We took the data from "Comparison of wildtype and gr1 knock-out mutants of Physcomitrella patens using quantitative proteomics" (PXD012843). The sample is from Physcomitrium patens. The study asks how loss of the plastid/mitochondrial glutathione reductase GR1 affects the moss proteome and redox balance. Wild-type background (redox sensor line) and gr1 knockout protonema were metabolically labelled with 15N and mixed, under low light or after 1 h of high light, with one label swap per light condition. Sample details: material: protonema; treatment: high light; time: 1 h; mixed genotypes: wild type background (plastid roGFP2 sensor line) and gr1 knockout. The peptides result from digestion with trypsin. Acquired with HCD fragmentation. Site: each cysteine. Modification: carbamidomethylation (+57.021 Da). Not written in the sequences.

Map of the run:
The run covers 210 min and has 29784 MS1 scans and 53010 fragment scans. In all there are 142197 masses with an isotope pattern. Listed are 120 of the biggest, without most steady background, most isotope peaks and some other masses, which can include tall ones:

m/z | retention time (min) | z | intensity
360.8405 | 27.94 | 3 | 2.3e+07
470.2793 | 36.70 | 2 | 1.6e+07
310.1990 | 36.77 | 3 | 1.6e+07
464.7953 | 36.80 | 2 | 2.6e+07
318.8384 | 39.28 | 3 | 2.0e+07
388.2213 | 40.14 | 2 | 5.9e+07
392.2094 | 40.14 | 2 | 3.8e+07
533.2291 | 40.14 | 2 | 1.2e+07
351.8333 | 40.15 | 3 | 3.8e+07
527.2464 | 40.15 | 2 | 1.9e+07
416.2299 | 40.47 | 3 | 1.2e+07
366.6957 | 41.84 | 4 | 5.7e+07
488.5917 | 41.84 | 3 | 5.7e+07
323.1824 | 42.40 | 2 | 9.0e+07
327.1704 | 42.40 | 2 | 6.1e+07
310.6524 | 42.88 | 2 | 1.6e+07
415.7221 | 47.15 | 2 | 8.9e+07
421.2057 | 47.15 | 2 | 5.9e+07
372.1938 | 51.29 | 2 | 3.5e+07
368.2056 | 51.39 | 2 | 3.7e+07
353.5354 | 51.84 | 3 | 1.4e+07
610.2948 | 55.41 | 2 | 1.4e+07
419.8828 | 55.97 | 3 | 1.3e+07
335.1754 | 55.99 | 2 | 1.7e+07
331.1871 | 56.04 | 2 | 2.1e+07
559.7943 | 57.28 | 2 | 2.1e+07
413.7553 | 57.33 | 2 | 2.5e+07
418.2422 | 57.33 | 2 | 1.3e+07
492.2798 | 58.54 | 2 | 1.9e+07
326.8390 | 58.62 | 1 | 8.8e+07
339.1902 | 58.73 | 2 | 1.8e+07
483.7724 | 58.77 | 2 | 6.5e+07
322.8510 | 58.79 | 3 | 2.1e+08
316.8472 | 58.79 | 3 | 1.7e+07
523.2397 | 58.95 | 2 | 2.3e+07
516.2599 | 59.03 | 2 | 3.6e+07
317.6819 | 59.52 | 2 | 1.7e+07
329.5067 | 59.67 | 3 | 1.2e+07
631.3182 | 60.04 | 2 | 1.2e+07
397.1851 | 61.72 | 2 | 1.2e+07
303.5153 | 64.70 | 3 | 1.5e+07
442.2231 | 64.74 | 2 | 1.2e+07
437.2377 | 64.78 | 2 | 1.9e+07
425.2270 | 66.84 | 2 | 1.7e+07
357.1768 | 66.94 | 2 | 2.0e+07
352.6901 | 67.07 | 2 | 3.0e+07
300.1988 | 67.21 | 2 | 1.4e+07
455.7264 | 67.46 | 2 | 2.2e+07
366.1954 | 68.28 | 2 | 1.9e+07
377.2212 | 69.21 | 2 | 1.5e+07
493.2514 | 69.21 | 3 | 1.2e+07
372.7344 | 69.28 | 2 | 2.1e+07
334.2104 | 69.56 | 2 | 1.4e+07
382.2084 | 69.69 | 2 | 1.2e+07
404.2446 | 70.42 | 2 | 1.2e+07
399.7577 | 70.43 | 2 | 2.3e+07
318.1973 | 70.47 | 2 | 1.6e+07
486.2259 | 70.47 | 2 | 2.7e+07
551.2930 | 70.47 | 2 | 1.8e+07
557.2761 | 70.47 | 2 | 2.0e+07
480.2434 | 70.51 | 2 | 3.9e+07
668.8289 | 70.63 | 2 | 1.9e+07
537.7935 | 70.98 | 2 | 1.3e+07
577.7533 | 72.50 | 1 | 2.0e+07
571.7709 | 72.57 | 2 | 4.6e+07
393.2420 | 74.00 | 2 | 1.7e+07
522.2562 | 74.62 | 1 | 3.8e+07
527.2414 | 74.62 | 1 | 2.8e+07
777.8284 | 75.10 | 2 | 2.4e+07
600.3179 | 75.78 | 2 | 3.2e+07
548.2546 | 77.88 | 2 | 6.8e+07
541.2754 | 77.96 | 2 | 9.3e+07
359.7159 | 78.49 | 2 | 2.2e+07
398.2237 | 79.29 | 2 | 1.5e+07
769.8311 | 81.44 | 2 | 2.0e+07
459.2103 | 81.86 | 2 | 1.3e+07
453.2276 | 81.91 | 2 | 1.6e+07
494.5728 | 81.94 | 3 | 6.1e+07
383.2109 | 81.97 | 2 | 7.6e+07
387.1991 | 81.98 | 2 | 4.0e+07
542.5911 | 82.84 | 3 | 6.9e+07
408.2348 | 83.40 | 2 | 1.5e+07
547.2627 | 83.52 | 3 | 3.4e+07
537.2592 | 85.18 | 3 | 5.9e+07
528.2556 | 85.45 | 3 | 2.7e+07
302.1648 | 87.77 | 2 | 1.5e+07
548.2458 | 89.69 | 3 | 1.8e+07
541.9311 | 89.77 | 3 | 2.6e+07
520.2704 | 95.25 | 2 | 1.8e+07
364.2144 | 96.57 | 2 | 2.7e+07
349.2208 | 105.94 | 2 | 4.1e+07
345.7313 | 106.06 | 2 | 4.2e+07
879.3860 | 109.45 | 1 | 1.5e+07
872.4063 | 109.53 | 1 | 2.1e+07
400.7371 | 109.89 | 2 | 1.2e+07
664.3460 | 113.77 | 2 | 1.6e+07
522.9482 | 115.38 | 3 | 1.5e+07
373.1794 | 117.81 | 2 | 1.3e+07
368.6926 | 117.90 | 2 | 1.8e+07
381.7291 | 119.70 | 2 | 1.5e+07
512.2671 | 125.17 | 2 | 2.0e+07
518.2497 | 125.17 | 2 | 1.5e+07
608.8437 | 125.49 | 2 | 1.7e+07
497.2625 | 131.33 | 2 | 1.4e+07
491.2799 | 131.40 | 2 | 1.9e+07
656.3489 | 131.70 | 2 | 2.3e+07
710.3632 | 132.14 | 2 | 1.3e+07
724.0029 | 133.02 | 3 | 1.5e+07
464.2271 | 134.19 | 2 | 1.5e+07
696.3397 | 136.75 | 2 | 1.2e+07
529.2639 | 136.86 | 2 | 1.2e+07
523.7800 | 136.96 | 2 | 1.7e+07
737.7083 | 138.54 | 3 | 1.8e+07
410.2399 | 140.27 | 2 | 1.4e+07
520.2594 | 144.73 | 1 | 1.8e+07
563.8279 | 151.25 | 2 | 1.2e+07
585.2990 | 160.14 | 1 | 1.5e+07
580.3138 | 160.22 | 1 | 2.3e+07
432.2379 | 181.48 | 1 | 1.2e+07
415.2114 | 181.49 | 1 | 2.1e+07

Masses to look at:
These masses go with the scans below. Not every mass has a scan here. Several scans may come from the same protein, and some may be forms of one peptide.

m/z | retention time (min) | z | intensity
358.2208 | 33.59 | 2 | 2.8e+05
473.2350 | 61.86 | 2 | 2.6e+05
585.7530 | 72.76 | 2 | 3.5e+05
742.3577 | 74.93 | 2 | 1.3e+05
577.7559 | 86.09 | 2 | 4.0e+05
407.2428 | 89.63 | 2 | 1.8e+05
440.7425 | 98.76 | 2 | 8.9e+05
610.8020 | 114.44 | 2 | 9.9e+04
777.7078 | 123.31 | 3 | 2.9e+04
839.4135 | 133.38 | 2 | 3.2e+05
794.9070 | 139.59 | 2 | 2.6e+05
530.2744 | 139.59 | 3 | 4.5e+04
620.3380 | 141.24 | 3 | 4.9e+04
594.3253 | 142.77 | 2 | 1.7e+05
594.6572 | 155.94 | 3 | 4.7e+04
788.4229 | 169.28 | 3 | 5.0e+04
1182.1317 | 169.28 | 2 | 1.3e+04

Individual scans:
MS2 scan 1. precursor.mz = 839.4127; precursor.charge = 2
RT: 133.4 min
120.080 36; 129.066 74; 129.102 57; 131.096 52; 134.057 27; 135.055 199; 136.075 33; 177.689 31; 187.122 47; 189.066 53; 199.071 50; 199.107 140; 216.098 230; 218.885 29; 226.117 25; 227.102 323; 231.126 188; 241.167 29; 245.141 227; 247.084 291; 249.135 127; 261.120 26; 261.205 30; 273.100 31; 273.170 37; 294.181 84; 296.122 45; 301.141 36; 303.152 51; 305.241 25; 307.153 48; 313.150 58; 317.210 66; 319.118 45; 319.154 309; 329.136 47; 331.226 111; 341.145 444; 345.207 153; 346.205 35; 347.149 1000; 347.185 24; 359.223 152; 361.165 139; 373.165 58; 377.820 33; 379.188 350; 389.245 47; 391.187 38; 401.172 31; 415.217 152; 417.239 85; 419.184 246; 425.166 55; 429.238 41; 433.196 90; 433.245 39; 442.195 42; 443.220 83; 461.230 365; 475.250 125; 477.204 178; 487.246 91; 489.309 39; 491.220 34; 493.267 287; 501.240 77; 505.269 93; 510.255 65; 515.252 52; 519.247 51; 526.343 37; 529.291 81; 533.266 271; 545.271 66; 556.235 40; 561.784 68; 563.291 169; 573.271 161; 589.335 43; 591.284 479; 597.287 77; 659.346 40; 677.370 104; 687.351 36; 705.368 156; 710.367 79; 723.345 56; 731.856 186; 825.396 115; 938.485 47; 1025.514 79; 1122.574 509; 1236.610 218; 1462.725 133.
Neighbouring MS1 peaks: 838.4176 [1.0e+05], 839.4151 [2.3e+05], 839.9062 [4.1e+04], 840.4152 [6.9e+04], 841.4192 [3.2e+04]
Potential peptides:
  TNPENPSIDLSSEFK (confidence 0.90)
Labelled peaks:
120.08,F immonium
129.10,y1-H2O
199.07,b2-NH3
216.10,b2
294.18,y2
296.12,b3-NH3
313.15,b3
341.15,internal-NPE
425.17,b4-NH3
442.20,b4
461.23,y8-NH3²⁺
510.26,y4
556.24,b5
561.78,y10²⁺
597.29,y5
710.37,y6
723.35,y13-NH3²⁺
731.86,y13²⁺
825.40,y7
938.49,y8
1025.51,y9
1122.57,y10
1236.61,y11

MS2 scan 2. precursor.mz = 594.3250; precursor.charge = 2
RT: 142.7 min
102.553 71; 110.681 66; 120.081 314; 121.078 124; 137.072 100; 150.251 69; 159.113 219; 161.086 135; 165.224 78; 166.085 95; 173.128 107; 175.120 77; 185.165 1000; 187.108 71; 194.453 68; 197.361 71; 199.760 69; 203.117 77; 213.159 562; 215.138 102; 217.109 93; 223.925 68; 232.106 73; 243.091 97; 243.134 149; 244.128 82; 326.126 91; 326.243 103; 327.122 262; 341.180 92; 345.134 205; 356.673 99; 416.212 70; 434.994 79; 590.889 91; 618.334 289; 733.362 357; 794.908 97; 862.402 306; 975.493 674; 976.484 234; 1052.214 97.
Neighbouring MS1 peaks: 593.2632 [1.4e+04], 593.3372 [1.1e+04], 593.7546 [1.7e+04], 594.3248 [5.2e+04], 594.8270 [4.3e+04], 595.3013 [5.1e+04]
Potential peptides:
  LVLEDGSIWR (confidence 0.99)
Labelled peaks:
175.12,y1
185.17,a2
213.16,b2
215.14,internal-LE-CO
243.13,internal-LE
326.24,b3
618.33,y5
733.36,y6
862.40,y7
975.49,y8

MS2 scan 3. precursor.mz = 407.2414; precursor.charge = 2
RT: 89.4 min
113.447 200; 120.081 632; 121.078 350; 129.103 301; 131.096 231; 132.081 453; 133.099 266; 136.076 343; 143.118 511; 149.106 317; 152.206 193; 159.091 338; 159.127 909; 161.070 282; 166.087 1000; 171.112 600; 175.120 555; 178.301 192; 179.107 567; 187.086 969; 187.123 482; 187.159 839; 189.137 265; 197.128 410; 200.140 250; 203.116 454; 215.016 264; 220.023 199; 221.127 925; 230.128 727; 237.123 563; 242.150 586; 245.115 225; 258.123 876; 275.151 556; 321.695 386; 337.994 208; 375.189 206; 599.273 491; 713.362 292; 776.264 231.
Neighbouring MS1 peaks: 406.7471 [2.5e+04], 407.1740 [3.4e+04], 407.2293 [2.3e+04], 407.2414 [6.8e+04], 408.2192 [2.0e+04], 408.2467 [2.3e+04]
Potential peptides: unidentified

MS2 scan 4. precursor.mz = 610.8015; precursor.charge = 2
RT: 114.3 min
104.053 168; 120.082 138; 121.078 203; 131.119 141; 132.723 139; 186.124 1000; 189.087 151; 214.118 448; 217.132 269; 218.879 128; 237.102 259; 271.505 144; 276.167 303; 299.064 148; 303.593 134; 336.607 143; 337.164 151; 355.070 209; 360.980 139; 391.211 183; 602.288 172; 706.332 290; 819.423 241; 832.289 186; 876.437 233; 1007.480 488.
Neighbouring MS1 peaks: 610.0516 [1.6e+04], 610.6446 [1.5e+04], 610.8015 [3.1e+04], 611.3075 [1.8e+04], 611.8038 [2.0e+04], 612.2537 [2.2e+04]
Potential peptides:
  NVMGISDIDTR (confidence 0.99)
Labelled peaks:
104.05,M immonium
186.12,a2
214.12,b2
276.17,y2
602.29,b6
706.33,y6
819.42,y7
876.44,y8
1007.48,y9

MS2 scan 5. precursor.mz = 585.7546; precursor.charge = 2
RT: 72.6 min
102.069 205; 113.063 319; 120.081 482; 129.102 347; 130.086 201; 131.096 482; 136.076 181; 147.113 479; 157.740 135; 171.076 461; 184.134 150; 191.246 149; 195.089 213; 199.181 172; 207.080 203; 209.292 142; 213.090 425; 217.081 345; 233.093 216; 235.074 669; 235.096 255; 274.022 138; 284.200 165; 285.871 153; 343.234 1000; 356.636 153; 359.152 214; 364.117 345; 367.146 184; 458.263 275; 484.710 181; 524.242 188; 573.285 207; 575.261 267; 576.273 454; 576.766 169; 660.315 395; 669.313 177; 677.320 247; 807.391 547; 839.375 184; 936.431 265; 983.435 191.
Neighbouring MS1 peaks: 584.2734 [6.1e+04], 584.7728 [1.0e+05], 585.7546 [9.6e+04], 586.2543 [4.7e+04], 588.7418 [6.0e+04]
Potential peptides:
  M[Oxidation]SEFSDDPVK (confidence 0.99)
Labelled peaks:
120.08,F immonium
129.10,y1-H2O
130.09,y1-NH3
147.11,y1
171.08,b2-CH4SO
207.08,a2
217.08,internal-SE
235.07,b2
343.23,y3
364.12,b3
458.26,y4
573.29,y5
660.32,y6
807.39,y7
936.43,y8

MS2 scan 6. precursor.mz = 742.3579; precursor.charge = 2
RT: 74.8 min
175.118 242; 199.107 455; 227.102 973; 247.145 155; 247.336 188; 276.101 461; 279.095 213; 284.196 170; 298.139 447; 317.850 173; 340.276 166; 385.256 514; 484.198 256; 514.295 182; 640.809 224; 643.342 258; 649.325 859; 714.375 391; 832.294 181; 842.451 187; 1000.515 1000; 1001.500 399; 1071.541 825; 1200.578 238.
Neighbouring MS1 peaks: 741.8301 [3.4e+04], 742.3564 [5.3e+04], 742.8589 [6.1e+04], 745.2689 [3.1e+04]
Potential peptides:
  ADPEAGTQAEEPLR (confidence 0.99)
Labelled peaks:
175.12,y1
199.11,internal-PE-CO
227.10,internal-PE
298.14,internal-PEA
385.26,y3
484.20,b5
514.30,y4
640.81,y12-NH3²⁺
643.34,y5
649.33,y12²⁺
714.38,y6
842.45,y7
1000.52,y9
1071.54,y10
1200.58,y11

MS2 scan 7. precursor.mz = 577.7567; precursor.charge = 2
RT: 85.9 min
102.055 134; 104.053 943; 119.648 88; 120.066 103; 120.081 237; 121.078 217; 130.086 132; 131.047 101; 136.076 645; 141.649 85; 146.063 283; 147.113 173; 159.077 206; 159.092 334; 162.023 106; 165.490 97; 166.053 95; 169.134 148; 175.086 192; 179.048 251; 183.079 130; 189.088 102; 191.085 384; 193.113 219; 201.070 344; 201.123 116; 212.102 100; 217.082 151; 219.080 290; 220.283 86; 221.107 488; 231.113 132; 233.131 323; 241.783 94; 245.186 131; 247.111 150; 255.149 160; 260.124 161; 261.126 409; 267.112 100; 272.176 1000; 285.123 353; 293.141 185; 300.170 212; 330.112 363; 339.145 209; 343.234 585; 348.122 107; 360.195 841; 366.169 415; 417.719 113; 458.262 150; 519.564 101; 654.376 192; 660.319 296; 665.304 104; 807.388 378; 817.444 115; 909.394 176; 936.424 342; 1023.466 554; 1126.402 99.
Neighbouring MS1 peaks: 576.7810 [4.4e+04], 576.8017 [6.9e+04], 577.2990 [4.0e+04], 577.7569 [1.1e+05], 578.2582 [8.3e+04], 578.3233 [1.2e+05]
Relative to scan 5, this peptide measures about 16.00 Da lighter. Recurring here: that scan's y1, y3, y4, y6, y7 and y8. Shifted by that mass: scan 5's b2 to 219.08, b3 to 348.12.
Potential peptides:
  MSEFSDDPVK (confidence 0.99)
Labelled peaks:
102.06,E immonium
104.05,M immonium
120.08,F immonium
130.09,y1-NH3
147.11,y1
191.09,a2
201.07,b2-H2O
219.08,b2
330.11,b3-H2O
343.23,y3
348.12,b3
458.26,y4
660.32,y6
807.39,y7
936.42,y8
1023.47,y9

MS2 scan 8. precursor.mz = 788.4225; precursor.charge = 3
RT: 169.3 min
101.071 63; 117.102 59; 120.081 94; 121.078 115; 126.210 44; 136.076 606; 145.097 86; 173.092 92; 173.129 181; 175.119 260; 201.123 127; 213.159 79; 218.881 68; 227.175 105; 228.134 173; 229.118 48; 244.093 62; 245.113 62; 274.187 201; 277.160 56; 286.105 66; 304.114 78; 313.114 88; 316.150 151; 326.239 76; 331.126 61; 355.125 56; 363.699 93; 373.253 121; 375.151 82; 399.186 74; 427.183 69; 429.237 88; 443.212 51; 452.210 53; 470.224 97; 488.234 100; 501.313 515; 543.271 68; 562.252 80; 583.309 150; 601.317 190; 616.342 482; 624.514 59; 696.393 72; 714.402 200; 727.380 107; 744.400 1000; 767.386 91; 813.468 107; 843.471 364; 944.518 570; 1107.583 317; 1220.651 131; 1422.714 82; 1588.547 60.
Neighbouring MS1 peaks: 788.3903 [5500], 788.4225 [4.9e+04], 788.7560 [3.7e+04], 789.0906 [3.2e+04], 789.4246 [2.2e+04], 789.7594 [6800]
Potential peptides:
  ATSDLLLVQSDLYTVQDGAVVR (confidence 0.99)
Labelled peaks:
101.07,Q immonium
136.08,Y immonium
145.10,a2
173.09,b2
173.13,internal-TV-CO
175.12,y1
201.12,internal-TV
213.16,internal-LV
227.18,internal-LL
228.13,internal-VQ
229.12,internal-DL
244.09,internal-QD
274.19,y2
286.11,internal-TSD-H2O
304.11,internal-TSD
313.11,internal-QSD-H2O
316.15,internal-SDL
331.13,internal-QSD
363.70,y7-H2O²⁺
373.25,y3
375.15,b4
429.24,internal-SDLL
470.22,b5-H2O
488.23,b5
501.31,y5
583.31,b6-H2O
601.32,b6
616.34,y6
696.39,b7-H2O
714.40,b7
727.38,y7-NH3
744.40,y7
767.39,y14-NH3²⁺
813.47,b8
843.47,y8
944.52,y9
1107.58,y10
1220.65,y11
1422.71,y13

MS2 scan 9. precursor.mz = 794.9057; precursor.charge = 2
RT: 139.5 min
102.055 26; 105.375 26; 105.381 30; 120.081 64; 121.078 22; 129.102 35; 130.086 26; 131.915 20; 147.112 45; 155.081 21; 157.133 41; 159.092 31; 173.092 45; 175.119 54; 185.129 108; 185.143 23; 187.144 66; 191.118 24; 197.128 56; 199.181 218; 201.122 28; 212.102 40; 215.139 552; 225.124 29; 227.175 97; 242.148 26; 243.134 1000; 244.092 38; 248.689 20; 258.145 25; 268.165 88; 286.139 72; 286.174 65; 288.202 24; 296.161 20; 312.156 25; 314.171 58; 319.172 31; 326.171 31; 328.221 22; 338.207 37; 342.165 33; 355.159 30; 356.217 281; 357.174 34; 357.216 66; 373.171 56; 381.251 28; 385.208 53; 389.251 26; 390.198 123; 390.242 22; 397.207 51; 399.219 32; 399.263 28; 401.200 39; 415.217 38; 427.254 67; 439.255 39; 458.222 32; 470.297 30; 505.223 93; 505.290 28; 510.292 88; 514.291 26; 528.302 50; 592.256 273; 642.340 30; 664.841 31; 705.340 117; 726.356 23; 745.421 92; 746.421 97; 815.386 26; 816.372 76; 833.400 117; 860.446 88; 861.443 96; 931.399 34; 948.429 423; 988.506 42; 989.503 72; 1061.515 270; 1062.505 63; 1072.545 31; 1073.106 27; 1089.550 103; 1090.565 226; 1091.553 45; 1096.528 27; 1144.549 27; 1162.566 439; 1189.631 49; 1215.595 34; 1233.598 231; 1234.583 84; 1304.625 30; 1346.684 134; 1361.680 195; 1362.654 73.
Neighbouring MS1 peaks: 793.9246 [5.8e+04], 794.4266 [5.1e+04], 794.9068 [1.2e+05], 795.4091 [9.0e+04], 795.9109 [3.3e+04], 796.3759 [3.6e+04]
Potential peptides:
  LELATLDQISDNEK (confidence 0.99)
Labelled peaks:
102.06,E immonium
129.10,y1-H2O
130.09,y1-NH3
147.11,y1
155.08,internal-AT-H2O
157.13,internal-LA-CO
173.09,internal-AT
185.13,internal-LA
201.12,internal-IS
215.14,a2
225.12,b2-H2O
242.15,internal-QI
243.13,b2
244.09,internal-DQ
258.15,y2-H2O
268.17,internal-LAT-H2O
286.17,internal-LAT
296.16,internal-ELA-H2O
314.17,internal-ELA
328.22,a3
338.21,b3-H2O
356.22,b3
357.17,internal-LDQ
373.17,y3-NH3
390.20,y3
399.26,a4
401.20,internal-ATLD
415.22,internal-ELAT
427.25,b4
458.22,internal-TLDQ
505.22,y4
510.29,b5-H2O
528.30,b5
592.26,y5
664.84,y12-H2O²⁺
705.34,y6
815.39,y7-H2O
816.37,y7-NH3
833.40,y7
931.40,y8-NH3
948.43,y8
1061.52,y9
1144.55,y10-H2O
1162.57,y10
1215.60,y11-H2O
1233.60,y11
1346.68,y12

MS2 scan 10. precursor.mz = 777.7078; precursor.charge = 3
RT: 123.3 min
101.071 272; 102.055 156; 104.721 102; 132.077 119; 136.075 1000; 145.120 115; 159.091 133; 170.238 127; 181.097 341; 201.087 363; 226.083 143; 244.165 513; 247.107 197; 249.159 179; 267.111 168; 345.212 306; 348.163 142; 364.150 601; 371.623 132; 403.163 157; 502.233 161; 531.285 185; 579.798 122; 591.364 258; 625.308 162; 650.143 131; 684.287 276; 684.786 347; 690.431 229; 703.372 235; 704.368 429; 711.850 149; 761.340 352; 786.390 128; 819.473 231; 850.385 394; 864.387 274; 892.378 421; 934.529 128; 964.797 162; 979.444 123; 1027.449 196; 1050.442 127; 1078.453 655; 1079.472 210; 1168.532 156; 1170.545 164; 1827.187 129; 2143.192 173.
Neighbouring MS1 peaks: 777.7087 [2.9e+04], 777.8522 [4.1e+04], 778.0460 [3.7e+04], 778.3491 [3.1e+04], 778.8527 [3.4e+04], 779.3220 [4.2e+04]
Potential peptides:
  ILNHLVENQNEYCMEVTPK (confidence 0.99)
Labelled peaks:
101.07,Q immonium
102.06,E immonium
136.08,Y immonium
244.17,y2
345.21,y3
531.29,b9²⁺
579.80,b10-NH3²⁺
591.36,b5
690.43,b6
704.37,y6
819.47,b7
864.39,y7
1027.45,y8
Likely also present: AEYIWMDGQEGQK/2 at m/z 777.85, with b2 201.09, b3 364.15, y7 761.34, y8 892.38, y9 1078.45

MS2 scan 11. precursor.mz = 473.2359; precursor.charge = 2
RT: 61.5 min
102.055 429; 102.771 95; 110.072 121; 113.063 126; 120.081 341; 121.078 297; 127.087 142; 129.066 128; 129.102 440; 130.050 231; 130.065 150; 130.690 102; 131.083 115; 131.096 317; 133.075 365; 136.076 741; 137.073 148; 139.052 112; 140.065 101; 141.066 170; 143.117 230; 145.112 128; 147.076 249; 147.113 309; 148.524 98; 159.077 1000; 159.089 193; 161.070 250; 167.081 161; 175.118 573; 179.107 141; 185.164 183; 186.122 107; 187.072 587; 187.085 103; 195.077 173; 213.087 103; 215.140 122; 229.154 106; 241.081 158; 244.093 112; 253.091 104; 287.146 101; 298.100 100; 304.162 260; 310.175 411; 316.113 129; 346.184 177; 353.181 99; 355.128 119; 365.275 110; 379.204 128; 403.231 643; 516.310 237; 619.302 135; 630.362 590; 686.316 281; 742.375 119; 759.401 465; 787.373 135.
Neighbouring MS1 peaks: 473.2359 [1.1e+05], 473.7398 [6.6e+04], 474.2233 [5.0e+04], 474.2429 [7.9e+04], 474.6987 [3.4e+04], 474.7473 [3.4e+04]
Potential peptides:
  DAENIVER (confidence 0.99)
Labelled peaks:
102.06,E immonium
159.08,a2
175.12,y1
187.07,b2
298.10,b3-H2O
304.16,y2
316.11,b3
403.23,y3
516.31,y4
630.36,y5
742.38,y6-NH3
759.40,y6

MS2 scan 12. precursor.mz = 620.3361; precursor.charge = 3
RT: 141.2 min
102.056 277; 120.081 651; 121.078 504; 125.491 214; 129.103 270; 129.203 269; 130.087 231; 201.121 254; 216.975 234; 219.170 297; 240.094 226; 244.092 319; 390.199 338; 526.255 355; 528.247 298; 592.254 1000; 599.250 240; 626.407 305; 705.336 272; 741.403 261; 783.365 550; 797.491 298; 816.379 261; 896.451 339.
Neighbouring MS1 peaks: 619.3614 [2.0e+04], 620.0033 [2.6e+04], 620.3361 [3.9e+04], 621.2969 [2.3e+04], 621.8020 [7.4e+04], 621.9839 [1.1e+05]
Potential peptides:
  IRLELATLDQISDNEK with an M+1 precursor (confidence 0.90)
Labelled peaks:
102.06,E immonium
129.10,y1-H2O
130.09,y1-NH3
390.20,y3
592.25,y5
705.34,y6
797.49,b7
816.38,y7-NH3

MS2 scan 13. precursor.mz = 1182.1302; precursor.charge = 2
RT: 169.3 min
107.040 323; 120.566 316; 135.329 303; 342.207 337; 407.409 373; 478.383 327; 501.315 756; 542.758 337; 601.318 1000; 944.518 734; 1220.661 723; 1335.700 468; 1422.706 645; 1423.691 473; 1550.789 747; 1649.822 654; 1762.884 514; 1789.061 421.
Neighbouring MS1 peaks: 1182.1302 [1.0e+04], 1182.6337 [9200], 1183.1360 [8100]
Same neutral mass as scan 8, at another charge and at about the same time. The peaks in common include that scan's b6, y5, y9, y11 and y13.
Potential peptides:
  ATSDLLLVQSDLYTVQDGAVVR (confidence 0.90)
Labelled peaks:
501.32,y5
601.32,b6
944.52,y9
1220.66,y11
1335.70,y12
1422.71,y13
1550.79,y14
1649.82,y15

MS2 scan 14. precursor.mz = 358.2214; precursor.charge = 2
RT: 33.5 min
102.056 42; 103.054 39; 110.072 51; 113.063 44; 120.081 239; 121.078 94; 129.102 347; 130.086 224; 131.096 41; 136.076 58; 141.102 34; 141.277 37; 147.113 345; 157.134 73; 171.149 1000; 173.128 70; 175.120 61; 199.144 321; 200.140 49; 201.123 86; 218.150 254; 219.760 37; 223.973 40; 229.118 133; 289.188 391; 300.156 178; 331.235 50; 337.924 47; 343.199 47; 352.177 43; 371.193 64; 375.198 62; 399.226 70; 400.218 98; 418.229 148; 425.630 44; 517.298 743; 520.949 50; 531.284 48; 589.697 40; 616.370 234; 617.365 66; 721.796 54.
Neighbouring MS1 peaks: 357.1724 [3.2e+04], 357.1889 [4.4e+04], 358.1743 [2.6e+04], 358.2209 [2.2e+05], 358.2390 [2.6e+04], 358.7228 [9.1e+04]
Potential peptides:
  VVVEAAK (confidence 0.99)
Labelled peaks:
102.06,E immonium
129.10,y1-H2O
130.09,y1-NH3
147.11,y1
171.15,a2
199.14,b2
200.14,y2-H2O
201.12,y2-NH3
218.15,y2
229.12,internal-VE
289.19,y3
300.16,internal-VEA
371.19,internal-VEAA
399.23,internal-VVEA
400.22,y4-H2O
418.23,y4
517.30,y5
616.37,y6

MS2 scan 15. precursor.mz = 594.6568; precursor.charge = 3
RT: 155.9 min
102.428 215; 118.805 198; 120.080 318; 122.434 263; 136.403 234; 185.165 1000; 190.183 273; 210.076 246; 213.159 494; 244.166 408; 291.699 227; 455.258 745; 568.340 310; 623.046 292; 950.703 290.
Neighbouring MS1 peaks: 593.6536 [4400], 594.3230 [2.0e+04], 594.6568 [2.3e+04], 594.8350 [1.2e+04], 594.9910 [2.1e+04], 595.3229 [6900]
Potential peptides:
  LVEADALQMEIIPNPK with an M+1 precursor (confidence 0.90)
Labelled peaks:
185.17,a2
213.16,b2
244.17,y2
455.26,y4
568.34,y5

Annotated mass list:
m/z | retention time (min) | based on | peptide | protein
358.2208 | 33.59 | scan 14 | VVVEAAK | UTP--glucose-1-phosphate uridylyltransferase (A0A2K1L6A2)
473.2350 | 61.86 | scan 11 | DAENIVER | Beta-adaptin-like protein (A9S2H0)
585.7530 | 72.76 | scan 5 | M[Oxidation]SEFSDDPVK | UTP--glucose-1-phosphate uridylyltransferase (A0A2K1L6A2)
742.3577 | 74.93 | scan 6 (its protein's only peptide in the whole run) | ADPEAGTQAEEPLR | ABC transporter domain-containing protein (A9S3Q7) (rests on one peptide)
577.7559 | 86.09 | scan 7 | MSEFSDDPVK | UTP--glucose-1-phosphate uridylyltransferase (A0A2K1L6A2)
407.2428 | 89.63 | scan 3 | not assigned | -
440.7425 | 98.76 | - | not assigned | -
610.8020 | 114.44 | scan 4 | NVMGISDIDTR | Carbamoyl phosphate synthase small chain, chloroplastic (A0A2K1KB00)
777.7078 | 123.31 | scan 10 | ILNHLVENQNEYCMEVTPK | UTP--glucose-1-phosphate uridylyltransferase (A0A2K1L6A2)
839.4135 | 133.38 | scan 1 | TNPENPSIDLSSEFK | UTP--glucose-1-phosphate uridylyltransferase (A0A2K1L6A2)
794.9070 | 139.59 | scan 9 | LELATLDQISDNEK | UTP--glucose-1-phosphate uridylyltransferase (A0A2K1L6A2)
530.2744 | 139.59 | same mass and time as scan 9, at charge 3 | LELATLDQISDNEK | UTP--glucose-1-phosphate uridylyltransferase (A0A2K1L6A2)
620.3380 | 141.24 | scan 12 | IRLELATLDQISDNEK with an M+1 precursor | UTP--glucose-1-phosphate uridylyltransferase (A0A2K1L6A2)
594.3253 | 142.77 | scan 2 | LVLEDGSIWR | Carbamoyl phosphate synthase small chain, chloroplastic (A0A2K1KB00)
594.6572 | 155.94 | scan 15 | LVEADALQMEIIPNPK with an M+1 precursor | UTP--glucose-1-phosphate uridylyltransferase (A0A2K1L6A2)
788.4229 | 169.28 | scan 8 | ATSDLLLVQSDLYTVQDGAVVR | UTP--glucose-1-phosphate uridylyltransferase (A0A2K1L6A2)
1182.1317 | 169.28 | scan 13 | ATSDLLLVQSDLYTVQDGAVVR | UTP--glucose-1-phosphate uridylyltransferase (A0A2K1L6A2)

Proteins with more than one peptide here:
- Scans 1, 5, 7, 8, 9, 10, 12, 13, 14 and 15: 8 peptides of UTP--glucose-1-phosphate uridylyltransferase (LOC112290168, A0A2K1L6A2). These scans cover residues 20-35, 72-81, 241-259, 316-331, 370-391, 396-410 and 449-455 of its 474 residues.
- Scans 2 and 4: 2 peptides of Carbamoyl phosphate synthase small chain, chloroplastic (LOC112285193, A0A2K1KB00). These scans cover residues 96-105 and 195-205 of its 468 residues.